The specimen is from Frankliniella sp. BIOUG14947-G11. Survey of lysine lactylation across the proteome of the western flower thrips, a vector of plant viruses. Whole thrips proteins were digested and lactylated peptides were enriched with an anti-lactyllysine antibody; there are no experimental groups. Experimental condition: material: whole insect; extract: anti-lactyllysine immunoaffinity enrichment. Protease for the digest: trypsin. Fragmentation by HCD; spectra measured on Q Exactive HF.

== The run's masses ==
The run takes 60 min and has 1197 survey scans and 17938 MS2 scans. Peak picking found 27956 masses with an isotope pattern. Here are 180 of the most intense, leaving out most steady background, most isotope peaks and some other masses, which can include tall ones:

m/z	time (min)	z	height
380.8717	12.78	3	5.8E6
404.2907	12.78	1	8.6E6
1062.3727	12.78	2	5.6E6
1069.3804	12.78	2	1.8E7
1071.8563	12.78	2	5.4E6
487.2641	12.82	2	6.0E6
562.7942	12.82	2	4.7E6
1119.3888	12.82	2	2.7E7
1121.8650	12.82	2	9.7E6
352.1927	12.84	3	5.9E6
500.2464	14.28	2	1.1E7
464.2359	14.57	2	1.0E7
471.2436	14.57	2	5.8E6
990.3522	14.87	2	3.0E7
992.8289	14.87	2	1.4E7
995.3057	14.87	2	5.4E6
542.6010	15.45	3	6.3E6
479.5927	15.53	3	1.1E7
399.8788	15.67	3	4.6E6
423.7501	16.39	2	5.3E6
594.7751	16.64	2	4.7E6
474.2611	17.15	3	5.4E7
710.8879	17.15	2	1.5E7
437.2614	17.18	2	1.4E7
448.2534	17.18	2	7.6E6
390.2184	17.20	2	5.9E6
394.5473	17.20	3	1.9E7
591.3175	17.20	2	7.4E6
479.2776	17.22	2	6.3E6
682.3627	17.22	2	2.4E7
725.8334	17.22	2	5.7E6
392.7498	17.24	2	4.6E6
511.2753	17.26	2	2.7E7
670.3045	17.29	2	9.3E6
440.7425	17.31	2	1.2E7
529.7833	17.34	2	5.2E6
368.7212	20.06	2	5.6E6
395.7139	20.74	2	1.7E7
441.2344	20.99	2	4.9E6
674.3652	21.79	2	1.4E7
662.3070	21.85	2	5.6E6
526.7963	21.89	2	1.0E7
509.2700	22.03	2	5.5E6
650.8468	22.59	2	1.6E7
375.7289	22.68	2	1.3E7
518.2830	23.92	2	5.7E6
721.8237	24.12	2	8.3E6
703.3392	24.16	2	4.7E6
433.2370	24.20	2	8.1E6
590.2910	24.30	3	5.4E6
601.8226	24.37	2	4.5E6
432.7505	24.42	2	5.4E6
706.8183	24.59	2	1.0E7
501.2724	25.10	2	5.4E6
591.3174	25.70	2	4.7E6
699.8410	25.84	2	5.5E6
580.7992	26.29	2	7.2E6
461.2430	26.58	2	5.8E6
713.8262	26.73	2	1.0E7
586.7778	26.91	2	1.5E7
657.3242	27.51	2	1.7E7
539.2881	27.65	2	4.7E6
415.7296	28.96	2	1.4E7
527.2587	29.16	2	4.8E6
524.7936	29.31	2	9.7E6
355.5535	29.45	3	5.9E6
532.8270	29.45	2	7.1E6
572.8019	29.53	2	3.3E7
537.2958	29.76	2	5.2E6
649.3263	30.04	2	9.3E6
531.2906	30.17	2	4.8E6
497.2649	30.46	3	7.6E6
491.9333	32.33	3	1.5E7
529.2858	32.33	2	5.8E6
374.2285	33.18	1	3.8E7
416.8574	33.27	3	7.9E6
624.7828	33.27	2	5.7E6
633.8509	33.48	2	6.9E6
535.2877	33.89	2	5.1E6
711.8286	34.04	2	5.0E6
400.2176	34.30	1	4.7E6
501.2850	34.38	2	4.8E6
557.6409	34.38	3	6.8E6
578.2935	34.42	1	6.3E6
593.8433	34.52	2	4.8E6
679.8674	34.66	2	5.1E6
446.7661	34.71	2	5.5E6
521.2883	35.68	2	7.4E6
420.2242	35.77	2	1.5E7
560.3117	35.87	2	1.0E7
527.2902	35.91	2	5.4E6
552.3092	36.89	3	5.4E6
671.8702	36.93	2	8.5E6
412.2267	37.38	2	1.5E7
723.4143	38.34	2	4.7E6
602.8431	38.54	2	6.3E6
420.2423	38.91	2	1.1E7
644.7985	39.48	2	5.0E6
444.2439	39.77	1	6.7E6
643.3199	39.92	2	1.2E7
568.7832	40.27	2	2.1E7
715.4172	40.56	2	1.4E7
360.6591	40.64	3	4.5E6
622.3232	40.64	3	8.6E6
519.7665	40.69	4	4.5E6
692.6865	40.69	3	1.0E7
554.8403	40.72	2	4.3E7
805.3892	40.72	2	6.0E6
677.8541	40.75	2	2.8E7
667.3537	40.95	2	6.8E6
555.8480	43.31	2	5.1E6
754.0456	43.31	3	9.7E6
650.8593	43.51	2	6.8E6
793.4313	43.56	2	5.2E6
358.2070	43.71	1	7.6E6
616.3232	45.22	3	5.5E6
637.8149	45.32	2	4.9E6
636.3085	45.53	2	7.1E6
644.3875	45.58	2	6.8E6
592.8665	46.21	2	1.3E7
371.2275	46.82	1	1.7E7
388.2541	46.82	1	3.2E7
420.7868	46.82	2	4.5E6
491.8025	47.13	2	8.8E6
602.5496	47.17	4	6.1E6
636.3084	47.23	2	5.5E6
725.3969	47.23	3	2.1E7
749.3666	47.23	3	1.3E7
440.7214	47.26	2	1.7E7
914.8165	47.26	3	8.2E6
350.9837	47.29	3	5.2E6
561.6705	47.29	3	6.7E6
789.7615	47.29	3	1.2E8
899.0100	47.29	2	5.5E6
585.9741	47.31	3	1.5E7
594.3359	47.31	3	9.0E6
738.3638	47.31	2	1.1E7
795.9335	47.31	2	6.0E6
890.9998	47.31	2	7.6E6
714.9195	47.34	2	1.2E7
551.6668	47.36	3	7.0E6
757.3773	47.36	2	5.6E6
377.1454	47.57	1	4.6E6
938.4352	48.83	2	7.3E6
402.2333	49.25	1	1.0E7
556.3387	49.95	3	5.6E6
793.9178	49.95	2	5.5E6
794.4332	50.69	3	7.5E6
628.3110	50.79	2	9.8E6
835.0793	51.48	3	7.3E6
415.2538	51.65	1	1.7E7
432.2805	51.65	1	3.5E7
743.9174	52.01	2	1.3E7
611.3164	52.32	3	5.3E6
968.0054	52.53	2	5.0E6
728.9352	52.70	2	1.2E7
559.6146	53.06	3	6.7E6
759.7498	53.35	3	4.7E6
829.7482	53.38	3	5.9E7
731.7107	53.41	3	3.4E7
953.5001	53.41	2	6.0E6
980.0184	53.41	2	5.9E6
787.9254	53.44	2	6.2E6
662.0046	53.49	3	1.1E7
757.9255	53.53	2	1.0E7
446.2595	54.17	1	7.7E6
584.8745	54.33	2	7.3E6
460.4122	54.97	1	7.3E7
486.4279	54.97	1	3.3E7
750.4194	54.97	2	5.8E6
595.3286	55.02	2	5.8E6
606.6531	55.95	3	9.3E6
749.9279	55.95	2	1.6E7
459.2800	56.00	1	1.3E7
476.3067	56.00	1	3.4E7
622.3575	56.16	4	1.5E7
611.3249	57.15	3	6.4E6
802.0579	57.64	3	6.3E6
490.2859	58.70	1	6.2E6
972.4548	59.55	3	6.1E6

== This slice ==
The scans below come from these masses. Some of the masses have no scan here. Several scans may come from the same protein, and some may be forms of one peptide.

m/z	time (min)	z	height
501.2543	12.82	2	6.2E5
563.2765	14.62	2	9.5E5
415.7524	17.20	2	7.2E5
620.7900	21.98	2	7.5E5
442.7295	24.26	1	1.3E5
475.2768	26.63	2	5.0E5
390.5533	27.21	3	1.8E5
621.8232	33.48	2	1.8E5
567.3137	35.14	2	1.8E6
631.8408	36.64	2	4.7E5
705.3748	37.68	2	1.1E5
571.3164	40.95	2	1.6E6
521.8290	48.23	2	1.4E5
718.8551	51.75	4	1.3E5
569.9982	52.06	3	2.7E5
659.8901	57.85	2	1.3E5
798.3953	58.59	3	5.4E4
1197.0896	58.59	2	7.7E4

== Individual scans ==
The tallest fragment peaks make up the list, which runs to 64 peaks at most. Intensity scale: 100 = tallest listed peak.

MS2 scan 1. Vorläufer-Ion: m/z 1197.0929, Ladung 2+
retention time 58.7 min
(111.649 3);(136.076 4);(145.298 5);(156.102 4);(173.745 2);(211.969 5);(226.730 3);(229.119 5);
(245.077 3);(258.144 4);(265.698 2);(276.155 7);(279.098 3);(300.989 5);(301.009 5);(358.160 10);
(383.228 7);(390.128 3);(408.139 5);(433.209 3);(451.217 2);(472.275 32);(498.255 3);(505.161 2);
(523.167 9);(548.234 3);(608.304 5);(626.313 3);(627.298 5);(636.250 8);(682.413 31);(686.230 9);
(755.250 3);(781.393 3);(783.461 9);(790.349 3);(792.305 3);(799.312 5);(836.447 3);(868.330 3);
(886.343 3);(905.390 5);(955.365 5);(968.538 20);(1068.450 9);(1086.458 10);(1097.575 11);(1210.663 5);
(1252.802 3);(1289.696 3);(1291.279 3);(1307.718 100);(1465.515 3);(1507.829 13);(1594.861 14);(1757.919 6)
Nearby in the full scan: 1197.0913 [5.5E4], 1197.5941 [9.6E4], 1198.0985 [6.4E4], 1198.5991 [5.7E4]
First choice: IDEYDYSK[Lactyl]PLEGQTPLPVEK - good
From: Succinate dehydrogenase [ubiquinone] flavoprotein subunit, mitochondrial (LOC113214732, A0A6J1T8T5, Frankliniella occidentalis)
Assignments: Imm-Y (136.076); b2 (229.119); DE internal (245.077); y2-H2O (258.144); y2 (276.155); YD internal (279.098); b3 (358.160); DEY-H2O internal (390.128); DEY internal (408.139); YSK[Lactyl]-H2O internal (433.209); YSK[Lactyl] internal (451.217); y4 (472.275); DEYD internal (523.167); PLEGQT internal (626.313); b5 (636.250); y6 (682.413); y7 (783.461); b6 (799.312); b7-H2O (868.330); b7 (886.343); y9 (968.538); b8-H2O (1068.450); b8 (1086.458); y10 (1097.575); y11 (1210.663); y12-H2O (1289.696); y12 (1307.718); y13 (1507.829); y14 (1594.861); y15 (1757.919)

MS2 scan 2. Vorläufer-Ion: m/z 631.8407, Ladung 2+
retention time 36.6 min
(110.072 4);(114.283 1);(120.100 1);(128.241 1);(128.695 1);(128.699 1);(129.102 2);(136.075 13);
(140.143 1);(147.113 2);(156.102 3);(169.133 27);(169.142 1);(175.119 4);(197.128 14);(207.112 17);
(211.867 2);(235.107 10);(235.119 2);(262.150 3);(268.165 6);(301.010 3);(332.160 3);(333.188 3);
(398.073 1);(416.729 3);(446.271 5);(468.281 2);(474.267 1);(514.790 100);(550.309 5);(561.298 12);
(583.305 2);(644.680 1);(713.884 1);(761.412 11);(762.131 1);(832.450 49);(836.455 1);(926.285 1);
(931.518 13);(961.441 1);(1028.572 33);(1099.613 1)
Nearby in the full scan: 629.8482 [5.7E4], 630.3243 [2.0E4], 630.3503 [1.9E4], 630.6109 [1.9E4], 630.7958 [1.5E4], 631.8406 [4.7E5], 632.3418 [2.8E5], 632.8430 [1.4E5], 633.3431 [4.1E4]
First choice: YAPVAK[Lactyl]DLASR - good
From: Succinate dehydrogenase [ubiquinone] flavoprotein subunit, mitochondrial (LOC113214732, A0A6J1T8T5, Frankliniella occidentalis)
Assignments: Imm-Y (136.075); PV-CO internal (169.133); y1 (175.119); PV internal (197.128); a2 (207.112); b2 (235.107); y2 (262.150); APV internal (268.165); b3 (332.160); y3 (333.188); y7 2+ (416.729); y4 (446.271); PVAK[Lactyl] internal (468.281); y9 2+ (514.790); y10 2+ (550.309); y5 (561.298); PVAK[Lactyl]D internal (583.305); y6 (761.412); y7 (832.450); y8 (931.518); y9 (1028.572); y10 (1099.613)

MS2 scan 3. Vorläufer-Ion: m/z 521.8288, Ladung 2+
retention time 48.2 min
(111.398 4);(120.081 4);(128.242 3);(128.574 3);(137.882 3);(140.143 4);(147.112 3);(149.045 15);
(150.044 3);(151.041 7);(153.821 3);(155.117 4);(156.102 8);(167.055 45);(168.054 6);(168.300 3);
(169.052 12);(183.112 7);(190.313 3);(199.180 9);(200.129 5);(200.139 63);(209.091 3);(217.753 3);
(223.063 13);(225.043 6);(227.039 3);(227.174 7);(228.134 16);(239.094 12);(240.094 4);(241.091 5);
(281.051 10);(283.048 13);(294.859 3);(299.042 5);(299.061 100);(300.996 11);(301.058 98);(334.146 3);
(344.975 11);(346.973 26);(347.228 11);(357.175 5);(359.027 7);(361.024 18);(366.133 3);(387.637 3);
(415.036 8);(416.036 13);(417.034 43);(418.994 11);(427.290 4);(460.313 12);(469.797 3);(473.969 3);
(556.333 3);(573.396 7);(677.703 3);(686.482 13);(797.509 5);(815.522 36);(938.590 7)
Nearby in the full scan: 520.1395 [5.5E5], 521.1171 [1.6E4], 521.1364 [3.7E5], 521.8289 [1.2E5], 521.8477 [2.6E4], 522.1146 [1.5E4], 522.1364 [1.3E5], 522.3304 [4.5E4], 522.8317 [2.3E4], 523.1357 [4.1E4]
First choice: NIELILK[Lactyl]K - good
From: Co-chaperone protein daf-41 (LOC113202563, A0A6J1RUF9, Frankliniella occidentalis)
Assignments: y1 (147.112); a2 (200.139); b2 (228.134); y2 (347.228); b3 (357.175); ILK[Lactyl] internal (427.290); y3 (460.313); y4 (573.396); y5 (686.482); y6-H2O (797.509); y6 (815.522)

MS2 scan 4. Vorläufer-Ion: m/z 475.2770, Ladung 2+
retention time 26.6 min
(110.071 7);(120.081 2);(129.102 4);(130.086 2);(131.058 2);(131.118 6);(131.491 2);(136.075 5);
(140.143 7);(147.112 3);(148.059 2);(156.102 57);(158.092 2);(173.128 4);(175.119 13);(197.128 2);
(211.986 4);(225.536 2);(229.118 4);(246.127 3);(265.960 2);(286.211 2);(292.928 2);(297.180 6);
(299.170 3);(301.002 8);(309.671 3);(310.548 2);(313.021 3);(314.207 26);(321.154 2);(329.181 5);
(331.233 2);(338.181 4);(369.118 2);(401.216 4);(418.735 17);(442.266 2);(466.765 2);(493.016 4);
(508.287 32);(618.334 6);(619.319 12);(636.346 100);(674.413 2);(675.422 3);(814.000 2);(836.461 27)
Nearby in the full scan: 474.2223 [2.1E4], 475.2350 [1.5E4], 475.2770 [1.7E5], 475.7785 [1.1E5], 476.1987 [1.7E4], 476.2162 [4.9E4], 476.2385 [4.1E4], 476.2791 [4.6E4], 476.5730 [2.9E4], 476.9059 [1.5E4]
First choice: LK[Lactyl]QGLYR - good
From: ATP-citrate synthase (LOC113209811, A0A6J1SR61, Frankliniella occidentalis)
Assignments: Imm-Y (136.075); y1-NH3 (158.092); y1 (175.119); a2 (286.211); b2-NH3 (297.180); QGL internal (299.170); b2 (314.207); y2-NH3 (321.154); K[Lactyl]Q internal (329.181); y2 (338.181); y6 2+ (418.735); b3 (442.266); precursor-NH3 2+ (466.765); y4 (508.287); y5-NH3 (619.319); y5 (636.346); y6 (836.461)

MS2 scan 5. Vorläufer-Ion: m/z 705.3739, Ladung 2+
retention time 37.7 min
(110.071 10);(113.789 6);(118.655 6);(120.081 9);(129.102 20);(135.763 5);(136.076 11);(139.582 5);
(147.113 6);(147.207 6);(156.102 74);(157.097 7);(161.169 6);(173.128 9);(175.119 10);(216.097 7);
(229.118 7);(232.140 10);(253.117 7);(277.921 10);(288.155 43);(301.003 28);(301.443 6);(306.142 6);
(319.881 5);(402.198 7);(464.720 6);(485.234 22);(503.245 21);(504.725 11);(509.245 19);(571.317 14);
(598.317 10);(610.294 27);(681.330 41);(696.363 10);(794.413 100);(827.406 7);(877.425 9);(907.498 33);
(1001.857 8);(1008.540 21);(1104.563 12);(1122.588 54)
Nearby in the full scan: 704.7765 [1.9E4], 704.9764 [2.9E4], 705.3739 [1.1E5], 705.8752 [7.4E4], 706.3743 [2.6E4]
First choice: SK[Lactyl]NTILATGGYGR - good
From: Succinate dehydrogenase [ubiquinone] flavoprotein subunit, mitochondrial (LOC113214732, A0A6J1T8T5, Frankliniella occidentalis)
Assignments: Imm-Y (136.076); y1 (175.119); NT internal (216.097); y2 (232.140); b2 (288.155); b3 (402.198); b4-H2O (485.234); b4 (503.245); y5 (509.245); b5-H2O (598.317); y6 (610.294); y7 (681.330); precursor-H2O 2+ (696.363); y8 (794.413); y9 (907.498); y10 (1008.540); y11 (1122.588)

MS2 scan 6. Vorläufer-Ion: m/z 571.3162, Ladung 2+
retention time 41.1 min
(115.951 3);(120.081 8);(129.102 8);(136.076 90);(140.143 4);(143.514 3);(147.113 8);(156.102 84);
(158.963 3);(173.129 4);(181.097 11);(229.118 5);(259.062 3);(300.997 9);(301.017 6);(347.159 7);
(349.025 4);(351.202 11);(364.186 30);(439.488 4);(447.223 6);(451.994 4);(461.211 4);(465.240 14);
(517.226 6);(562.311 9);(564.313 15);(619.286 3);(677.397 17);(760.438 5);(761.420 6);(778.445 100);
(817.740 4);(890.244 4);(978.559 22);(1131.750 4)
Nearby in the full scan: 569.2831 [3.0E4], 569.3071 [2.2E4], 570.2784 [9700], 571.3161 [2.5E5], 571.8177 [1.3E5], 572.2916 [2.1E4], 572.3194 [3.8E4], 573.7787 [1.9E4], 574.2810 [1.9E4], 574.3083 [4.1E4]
First choice: YK[Lactyl]TLVNGFK - good
From: Phosphate carrier protein, mitochondrial (LOC113204863, A0A6J1S5R2, Frankliniella occidentalis)
Assignments: Imm-F (120.081); y1-H2O (129.102); Imm-Y (136.076); y1 (147.113); b2-NH3 (347.159); y3 (351.202); b2 (364.186); b3-H2O (447.223); precursor-H2O 2+ (562.311); y5 (564.313); y7-H2O (760.438); y7-NH3 (761.420); y7 (778.445); y8 (978.559)

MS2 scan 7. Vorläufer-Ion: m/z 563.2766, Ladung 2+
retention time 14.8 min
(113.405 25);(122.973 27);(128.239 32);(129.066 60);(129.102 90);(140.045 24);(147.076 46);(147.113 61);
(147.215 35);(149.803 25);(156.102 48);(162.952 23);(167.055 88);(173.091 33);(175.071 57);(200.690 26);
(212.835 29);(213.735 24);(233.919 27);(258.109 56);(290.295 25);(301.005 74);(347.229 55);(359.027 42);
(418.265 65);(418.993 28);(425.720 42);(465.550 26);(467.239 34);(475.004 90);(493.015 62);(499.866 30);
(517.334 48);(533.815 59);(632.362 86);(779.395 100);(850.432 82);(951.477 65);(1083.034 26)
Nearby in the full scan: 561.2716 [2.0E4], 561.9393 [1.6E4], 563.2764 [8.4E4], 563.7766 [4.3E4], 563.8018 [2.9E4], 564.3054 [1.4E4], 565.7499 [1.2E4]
First choice: SSTAM[Oxidation]DVAK[Lactyl]K - good
From: Phosphate carrier protein, mitochondrial (LOC113204863, A0A6J1S5R2, Frankliniella occidentalis)
Assignments: y1-H2O (129.102); a2 (147.076); y1 (147.113); TA internal (173.091); b2 (175.071); b3-H2O (258.109); y2 (347.229); y3 (418.265); y7 2+ (425.720); y8-H2O 2+ (467.239); y4 (517.334); y5 (632.362); y6 (779.395); y7 (850.432); y8 (951.477)

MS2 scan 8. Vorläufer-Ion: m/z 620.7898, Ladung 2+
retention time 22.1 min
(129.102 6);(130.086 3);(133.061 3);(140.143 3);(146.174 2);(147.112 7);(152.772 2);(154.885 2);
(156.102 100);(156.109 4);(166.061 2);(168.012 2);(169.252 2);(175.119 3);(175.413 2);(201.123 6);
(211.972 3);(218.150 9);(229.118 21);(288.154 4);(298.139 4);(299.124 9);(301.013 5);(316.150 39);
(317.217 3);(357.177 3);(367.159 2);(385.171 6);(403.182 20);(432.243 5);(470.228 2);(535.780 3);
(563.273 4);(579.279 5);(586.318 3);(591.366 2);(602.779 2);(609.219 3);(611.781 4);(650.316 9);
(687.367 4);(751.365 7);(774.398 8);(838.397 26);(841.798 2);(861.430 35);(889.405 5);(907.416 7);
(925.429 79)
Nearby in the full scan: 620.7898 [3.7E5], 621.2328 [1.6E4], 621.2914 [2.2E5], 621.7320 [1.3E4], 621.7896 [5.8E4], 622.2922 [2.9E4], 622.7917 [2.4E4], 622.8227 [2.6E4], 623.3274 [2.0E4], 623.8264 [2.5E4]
First choice: DK[Lactyl]SSTAM[Oxidation]DVAK - good
From: Phosphate carrier protein, mitochondrial (LOC113204863, A0A6J1S5R2, Frankliniella occidentalis)
Assignments: y1-H2O (129.102); y1-NH3 (130.086); y1 (147.112); y2-NH3 (201.123); y2 (218.150); a2 (288.154); b2-H2O (298.139); b2-NH3 (299.124); b2 (316.150); y3 (317.217); b3-H2O (385.171); b3 (403.182); y4 (432.243); y10 2+ (563.273); y5 (579.279); y6-CH4SO (586.318); precursor-H2O 2+ (611.781); y6 (650.316); y7-CH4SO (687.367); y7 (751.365); y8-CH4SO (774.398); y8 (838.397); y9-CH4SO (861.430); y9-H2O (907.416); y9 (925.429)

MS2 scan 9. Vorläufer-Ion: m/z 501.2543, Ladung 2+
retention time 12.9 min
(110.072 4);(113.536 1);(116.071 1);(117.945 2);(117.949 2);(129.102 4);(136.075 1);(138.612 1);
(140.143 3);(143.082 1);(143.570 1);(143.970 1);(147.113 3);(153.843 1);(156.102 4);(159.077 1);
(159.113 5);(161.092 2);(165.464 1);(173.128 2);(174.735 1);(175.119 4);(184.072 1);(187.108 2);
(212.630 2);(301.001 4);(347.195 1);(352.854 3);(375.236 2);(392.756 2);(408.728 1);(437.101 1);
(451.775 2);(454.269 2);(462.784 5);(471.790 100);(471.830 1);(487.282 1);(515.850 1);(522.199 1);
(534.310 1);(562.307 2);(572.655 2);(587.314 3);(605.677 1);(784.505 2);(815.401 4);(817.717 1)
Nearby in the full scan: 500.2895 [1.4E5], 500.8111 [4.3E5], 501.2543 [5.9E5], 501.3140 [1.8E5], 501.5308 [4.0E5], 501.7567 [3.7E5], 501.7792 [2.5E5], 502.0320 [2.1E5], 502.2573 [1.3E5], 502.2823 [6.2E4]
First choice: SVNNPDK[Lactyl]R - tentative
From: ATP-citrate synthase (LOC113209811, A0A6J1SR61, Frankliniella occidentalis), if the peptide is right
Assignments: a2 (159.113); y1 (175.119); b2 (187.108); y2 (375.236); y4 (587.314); y6 (815.401)

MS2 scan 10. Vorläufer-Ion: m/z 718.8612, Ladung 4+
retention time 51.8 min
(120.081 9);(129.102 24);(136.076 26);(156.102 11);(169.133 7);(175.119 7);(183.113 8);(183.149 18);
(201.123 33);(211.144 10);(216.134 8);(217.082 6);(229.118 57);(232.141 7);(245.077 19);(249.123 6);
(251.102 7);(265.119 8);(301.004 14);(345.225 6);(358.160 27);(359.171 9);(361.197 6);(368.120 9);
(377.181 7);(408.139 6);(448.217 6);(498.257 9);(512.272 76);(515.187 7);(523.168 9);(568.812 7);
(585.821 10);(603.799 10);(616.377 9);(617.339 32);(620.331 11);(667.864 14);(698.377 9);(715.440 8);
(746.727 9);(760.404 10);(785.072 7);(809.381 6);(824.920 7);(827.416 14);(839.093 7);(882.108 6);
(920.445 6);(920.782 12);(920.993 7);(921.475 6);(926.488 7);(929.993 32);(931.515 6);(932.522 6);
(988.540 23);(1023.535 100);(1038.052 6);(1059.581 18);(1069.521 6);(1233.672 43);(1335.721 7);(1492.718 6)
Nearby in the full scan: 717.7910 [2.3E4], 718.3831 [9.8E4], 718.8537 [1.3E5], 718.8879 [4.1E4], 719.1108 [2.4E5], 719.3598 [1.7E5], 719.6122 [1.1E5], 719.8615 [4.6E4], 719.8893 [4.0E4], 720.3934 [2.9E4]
First choice: IDEYDYSKPLEGQTPLPVEK[Lactyl]HWR - good
From: Succinate dehydrogenase [ubiquinone] flavoprotein subunit, mitochondrial (LOC113214732, A0A6J1T8T5, Frankliniella occidentalis)
Assignments: Imm-Y (136.076); y1 (175.119); PL-CO internal (183.149); a2 (201.123); PL internal (211.144); SK internal (216.134); DE-CO internal (217.082); b2 (229.118); DE internal (245.077); YS internal (251.102); b3 (358.160); y2 (361.197); DEY internal (408.139); y3 (498.257); y7 2+ (512.272); DEYD internal (523.168); y8 2+ (568.812); y9 2+ (617.339); y15 3+ (620.331); y10 2+ (667.864); y4 (698.377); y12 2+ (760.404); y13 2+ (824.920); y5 (827.416); y20 3+ (839.093); y21 3+ (882.108); y22 3+ (920.445); y22 3+ isotope (920.782); y15-H2O 2+ (920.993); y15-NH3 2+ (921.475); y6 (926.488); y15 2+ (929.993); y7 (1023.535); y9 (1233.672)

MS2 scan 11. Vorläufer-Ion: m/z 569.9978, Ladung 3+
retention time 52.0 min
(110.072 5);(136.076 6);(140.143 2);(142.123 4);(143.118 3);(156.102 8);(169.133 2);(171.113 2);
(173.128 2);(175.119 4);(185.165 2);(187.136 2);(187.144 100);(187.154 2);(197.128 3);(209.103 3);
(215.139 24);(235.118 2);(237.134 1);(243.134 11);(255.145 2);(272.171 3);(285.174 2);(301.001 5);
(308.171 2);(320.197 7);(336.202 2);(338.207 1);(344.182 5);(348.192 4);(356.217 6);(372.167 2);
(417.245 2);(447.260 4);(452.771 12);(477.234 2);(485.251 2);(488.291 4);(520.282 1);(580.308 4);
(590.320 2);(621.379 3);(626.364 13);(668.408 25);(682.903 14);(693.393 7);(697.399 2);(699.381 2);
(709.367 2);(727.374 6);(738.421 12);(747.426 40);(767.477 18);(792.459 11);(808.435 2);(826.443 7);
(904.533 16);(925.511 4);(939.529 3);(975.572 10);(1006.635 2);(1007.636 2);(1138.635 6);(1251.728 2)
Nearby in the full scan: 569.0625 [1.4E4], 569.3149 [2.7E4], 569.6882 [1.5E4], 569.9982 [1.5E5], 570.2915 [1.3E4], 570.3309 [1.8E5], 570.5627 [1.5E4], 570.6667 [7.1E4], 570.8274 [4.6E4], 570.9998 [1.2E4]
First choice: TIELLYAHVVPK[Lactyl]PR - fair
From: Phosphate carrier protein, mitochondrial (LOC113204863, A0A6J1S5R2, Frankliniella occidentalis), if the peptide is right
Assignments: Imm-H (110.072); Imm-Y (136.076); y1 (175.119); a2 (187.144); b2-H2O (197.128); AH internal (209.103); b2 (215.139); HV internal (237.134); IE internal (243.134); y2-NH3 (255.145); y2 (272.171); y4 2+ (285.174); AHV internal (308.171); HVV internal (336.202); IEL-H2O internal (338.207); b3 (344.182); LYA internal (348.192); IEL internal (356.217); YAH internal (372.167); y7 2+ (452.771); LYAH internal (485.251); y8 2+ (488.291); y10 2+ (626.364); y5 (668.408); y11 2+ (682.903); y12-H2O 2+ (738.421); y12 2+ (747.426); y6 (767.477); y7 (904.533); y8 (975.572); y9 (1138.635); y10 (1251.728)

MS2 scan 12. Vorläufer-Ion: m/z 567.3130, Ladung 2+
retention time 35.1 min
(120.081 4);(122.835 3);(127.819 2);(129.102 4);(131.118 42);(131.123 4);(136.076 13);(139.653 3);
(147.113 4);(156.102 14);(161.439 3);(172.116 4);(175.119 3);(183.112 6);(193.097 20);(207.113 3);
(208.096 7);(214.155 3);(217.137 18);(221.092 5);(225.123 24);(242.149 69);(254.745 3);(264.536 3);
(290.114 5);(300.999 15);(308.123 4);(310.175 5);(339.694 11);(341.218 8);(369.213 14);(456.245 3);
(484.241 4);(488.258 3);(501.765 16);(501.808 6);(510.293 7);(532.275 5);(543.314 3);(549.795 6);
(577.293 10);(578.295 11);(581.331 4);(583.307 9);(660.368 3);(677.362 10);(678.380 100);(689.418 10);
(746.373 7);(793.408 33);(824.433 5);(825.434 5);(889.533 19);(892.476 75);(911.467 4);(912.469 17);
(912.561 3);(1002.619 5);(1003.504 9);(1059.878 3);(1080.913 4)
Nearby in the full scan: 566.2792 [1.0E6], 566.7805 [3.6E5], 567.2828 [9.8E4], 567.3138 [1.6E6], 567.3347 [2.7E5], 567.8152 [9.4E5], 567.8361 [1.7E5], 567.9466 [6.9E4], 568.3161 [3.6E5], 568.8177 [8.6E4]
First choice: LQVDPAK[Lactyl]YK - good
From: Phosphate carrier protein, mitochondrial (LOC113204863, A0A6J1S5R2, Frankliniella occidentalis)
Assignments: y1-H2O (129.102); Imm-Y (136.076); y1 (147.113); a2 (214.155); b2-NH3 (225.123); b2 (242.149); y2 (310.175); y5 2+ (339.694); b3 (341.218); PAK[Lactyl] internal (369.213); b4 (456.245); DPAK[Lactyl] internal (484.241); y8-H2O 2+ (501.765); y3 (510.293); PAK[Lactyl]Y internal (532.275); y4 (581.331); y5 (678.380); y6 (793.408); y7 (892.476); y8-NH3 (1003.504)

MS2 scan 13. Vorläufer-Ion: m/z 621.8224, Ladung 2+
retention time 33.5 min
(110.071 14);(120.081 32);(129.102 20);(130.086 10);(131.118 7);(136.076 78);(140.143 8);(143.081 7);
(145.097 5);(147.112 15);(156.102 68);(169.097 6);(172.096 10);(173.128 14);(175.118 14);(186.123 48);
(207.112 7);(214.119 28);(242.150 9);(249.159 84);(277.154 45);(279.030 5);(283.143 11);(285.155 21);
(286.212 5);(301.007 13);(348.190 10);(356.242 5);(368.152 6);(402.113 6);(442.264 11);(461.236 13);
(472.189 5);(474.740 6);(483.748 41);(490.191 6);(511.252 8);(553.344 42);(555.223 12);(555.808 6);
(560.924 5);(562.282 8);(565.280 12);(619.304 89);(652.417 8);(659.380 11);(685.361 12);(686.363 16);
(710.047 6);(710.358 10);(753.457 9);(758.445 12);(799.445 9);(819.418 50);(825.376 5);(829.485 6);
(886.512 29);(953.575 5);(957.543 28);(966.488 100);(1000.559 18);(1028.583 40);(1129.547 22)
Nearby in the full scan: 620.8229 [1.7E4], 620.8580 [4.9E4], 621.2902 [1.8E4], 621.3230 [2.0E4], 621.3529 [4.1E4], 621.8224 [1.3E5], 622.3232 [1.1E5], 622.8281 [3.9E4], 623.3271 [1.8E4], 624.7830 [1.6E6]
First choice: IYFK[Lactyl]GTGGAEK - good
From: Co-chaperone protein daf-41 (LOC113202563, A0A6J1RUF9, Frankliniella occidentalis)
Assignments: Imm-F (120.081); y1-H2O (129.102); y1-NH3 (130.086); Imm-Y (136.076); y1 (147.112); a2 (249.159); b2 (277.154); FK[Lactyl] internal (348.190); y5 (461.236); y9-H2O 2+ (474.740); y9 2+ (483.748); YFK[Lactyl] internal (511.252); y6 (562.282); y10 2+ (565.280); y7 (619.304); y8 (819.418); y9 (966.488); y10 (1129.547)

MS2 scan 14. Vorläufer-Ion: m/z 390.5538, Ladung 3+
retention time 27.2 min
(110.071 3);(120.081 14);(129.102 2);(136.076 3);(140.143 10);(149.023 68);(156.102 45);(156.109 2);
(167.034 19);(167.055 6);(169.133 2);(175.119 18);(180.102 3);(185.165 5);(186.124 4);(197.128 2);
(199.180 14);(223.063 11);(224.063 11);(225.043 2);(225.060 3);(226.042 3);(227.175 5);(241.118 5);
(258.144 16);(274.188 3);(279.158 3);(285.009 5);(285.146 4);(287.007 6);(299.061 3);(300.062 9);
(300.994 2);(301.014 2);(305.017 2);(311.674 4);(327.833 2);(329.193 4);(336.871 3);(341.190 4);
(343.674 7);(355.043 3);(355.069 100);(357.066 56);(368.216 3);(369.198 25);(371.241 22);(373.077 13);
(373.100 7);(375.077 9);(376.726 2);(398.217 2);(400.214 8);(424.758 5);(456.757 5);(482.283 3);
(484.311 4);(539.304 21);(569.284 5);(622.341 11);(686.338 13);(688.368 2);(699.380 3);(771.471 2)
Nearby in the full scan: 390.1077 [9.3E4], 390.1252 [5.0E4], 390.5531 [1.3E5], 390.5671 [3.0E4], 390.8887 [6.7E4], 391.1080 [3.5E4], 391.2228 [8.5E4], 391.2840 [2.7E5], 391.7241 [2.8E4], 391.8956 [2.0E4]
First choice: GK[Lactyl]LIM[Oxidation]GIGHR - good
From: ATP-citrate synthase (LOC113209811, A0A6J1SR61, Frankliniella occidentalis)
Assignments: Imm-H (110.071); y1 (175.119); b2-NH3 (241.118); b2 (258.144); y6-CH4SO 2+ (311.674); y6 2+ (343.674); y7-CH4SO 2+ (368.216); y3 (369.198); y7 2+ (400.214); y8-CH4SO 2+ (424.758); y8 2+ (456.757); y4 (482.283); b4 (484.311); y5 (539.304); y6-CH4SO (622.341); y6 (686.338); b6 (688.368)

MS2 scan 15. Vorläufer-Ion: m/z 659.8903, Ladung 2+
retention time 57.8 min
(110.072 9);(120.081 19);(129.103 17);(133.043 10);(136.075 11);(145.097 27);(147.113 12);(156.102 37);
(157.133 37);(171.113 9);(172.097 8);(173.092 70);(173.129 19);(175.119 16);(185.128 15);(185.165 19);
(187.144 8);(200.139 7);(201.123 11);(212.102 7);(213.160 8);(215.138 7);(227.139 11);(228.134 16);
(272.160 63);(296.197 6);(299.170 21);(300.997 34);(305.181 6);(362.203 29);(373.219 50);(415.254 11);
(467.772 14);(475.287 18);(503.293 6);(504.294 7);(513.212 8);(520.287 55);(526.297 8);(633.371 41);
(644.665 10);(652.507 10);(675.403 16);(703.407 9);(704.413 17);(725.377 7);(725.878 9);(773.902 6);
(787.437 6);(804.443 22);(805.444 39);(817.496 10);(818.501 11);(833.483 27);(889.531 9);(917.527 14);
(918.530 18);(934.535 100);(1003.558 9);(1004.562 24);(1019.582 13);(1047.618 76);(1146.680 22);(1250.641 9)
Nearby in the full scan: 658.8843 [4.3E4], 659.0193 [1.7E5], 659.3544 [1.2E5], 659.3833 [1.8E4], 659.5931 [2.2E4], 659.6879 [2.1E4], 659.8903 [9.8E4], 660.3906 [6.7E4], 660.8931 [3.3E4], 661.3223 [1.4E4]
First choice: TAVITK[Lactyl]LFPTR - good
From: Succinate dehydrogenase [ubiquinone] flavoprotein subunit, mitochondrial (LOC113214732, A0A6J1T8T5, Frankliniella occidentalis)
Assignments: Imm-F (120.081); a2 (145.097); AV internal (171.113); b2 (173.092); y1 (175.119); VI-CO internal (185.165); IT-CO internal (187.144); VI internal (213.160); IT internal (215.138); b3 (272.160); y3 (373.219); ITK[Lactyl] internal (415.254); y7 2+ (467.772); y4 (520.287); y5 (633.371); y6 (833.483); y7 (934.535); y8 (1047.618); y9 (1146.680)

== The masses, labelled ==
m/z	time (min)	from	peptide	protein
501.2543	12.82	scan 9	SVNNPDK[Lactyl]R (only a guess)	ATP-citrate synthase (A0A6J1SR61), if the peptide is right
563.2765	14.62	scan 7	SSTAM[Oxidation]DVAK[Lactyl]K	Phosphate carrier protein, mitochondrial (A0A6J1S5R2)
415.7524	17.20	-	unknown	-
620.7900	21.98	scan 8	DK[Lactyl]SSTAM[Oxidation]DVAK	Phosphate carrier protein, mitochondrial (A0A6J1S5R2)
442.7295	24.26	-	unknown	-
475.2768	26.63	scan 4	LK[Lactyl]QGLYR	ATP-citrate synthase (A0A6J1SR61)
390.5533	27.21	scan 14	GK[Lactyl]LIM[Oxidation]GIGHR	ATP-citrate synthase (A0A6J1SR61)
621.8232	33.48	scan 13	IYFK[Lactyl]GTGGAEK	Co-chaperone protein daf-41 (A0A6J1RUF9)
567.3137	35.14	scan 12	LQVDPAK[Lactyl]YK	Phosphate carrier protein, mitochondrial (A0A6J1S5R2)
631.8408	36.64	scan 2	YAPVAK[Lactyl]DLASR	Succinate dehydrogenase [ubiquinone] flavoprotein subunit, mitochondrial (A0A6J1T8T5)
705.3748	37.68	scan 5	SK[Lactyl]NTILATGGYGR	Succinate dehydrogenase [ubiquinone] flavoprotein subunit, mitochondrial (A0A6J1T8T5)
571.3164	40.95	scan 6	YK[Lactyl]TLVNGFK	Phosphate carrier protein, mitochondrial (A0A6J1S5R2)
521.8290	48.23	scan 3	NIELILK[Lactyl]K	Co-chaperone protein daf-41 (A0A6J1RUF9)
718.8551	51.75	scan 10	IDEYDYSKPLEGQTPLPVEK[Lactyl]HWR	Succinate dehydrogenase [ubiquinone] flavoprotein subunit, mitochondrial (A0A6J1T8T5)
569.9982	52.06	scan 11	TIELLYAHVVPK[Lactyl]PR (uncertain)	Phosphate carrier protein, mitochondrial (A0A6J1S5R2), if the peptide is right
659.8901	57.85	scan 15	TAVITK[Lactyl]LFPTR	Succinate dehydrogenase [ubiquinone] flavoprotein subunit, mitochondrial (A0A6J1T8T5)
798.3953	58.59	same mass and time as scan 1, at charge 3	IDEYDYSK[Lactyl]PLEGQTPLPVEK	Succinate dehydrogenase [ubiquinone] flavoprotein subunit, mitochondrial (A0A6J1T8T5)
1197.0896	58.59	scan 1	IDEYDYSK[Lactyl]PLEGQTPLPVEK	Succinate dehydrogenase [ubiquinone] flavoprotein subunit, mitochondrial (A0A6J1T8T5)

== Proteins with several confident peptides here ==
- Scans 1, 2, 5, 10 and 15: 5 peptides of Succinate dehydrogenase [ubiquinone] flavoprotein subunit, mitochondrial (LOC113214732, A0A6J1T8T5, Frankliniella occidentalis). These scans cover residues 85-95, 247-259, 328-338 and 598-620 of its 661 residues.
- Scans 3 and 13: 2 peptides of Co-chaperone protein daf-41 (LOC113202563, A0A6J1RUF9, Frankliniella occidentalis). These scans cover residues 42-52 and 78-85 of its 173 residues.
- Scans 4 and 14: 2 peptides of ATP-citrate synthase (LOC113209811, A0A6J1SR61, Frankliniella occidentalis). These scans cover residues 962-971 and 1074-1080 of its 1095 residues. Scan 9 may belong here too.
- Scans 6, 7, 8 and 12: 4 peptides of Phosphate carrier protein, mitochondrial (LOC113204863, A0A6J1S5R2, Frankliniella occidentalis). These scans cover residues 80-95 and 281-292 of its 348 residues. Scan 11 may belong here too.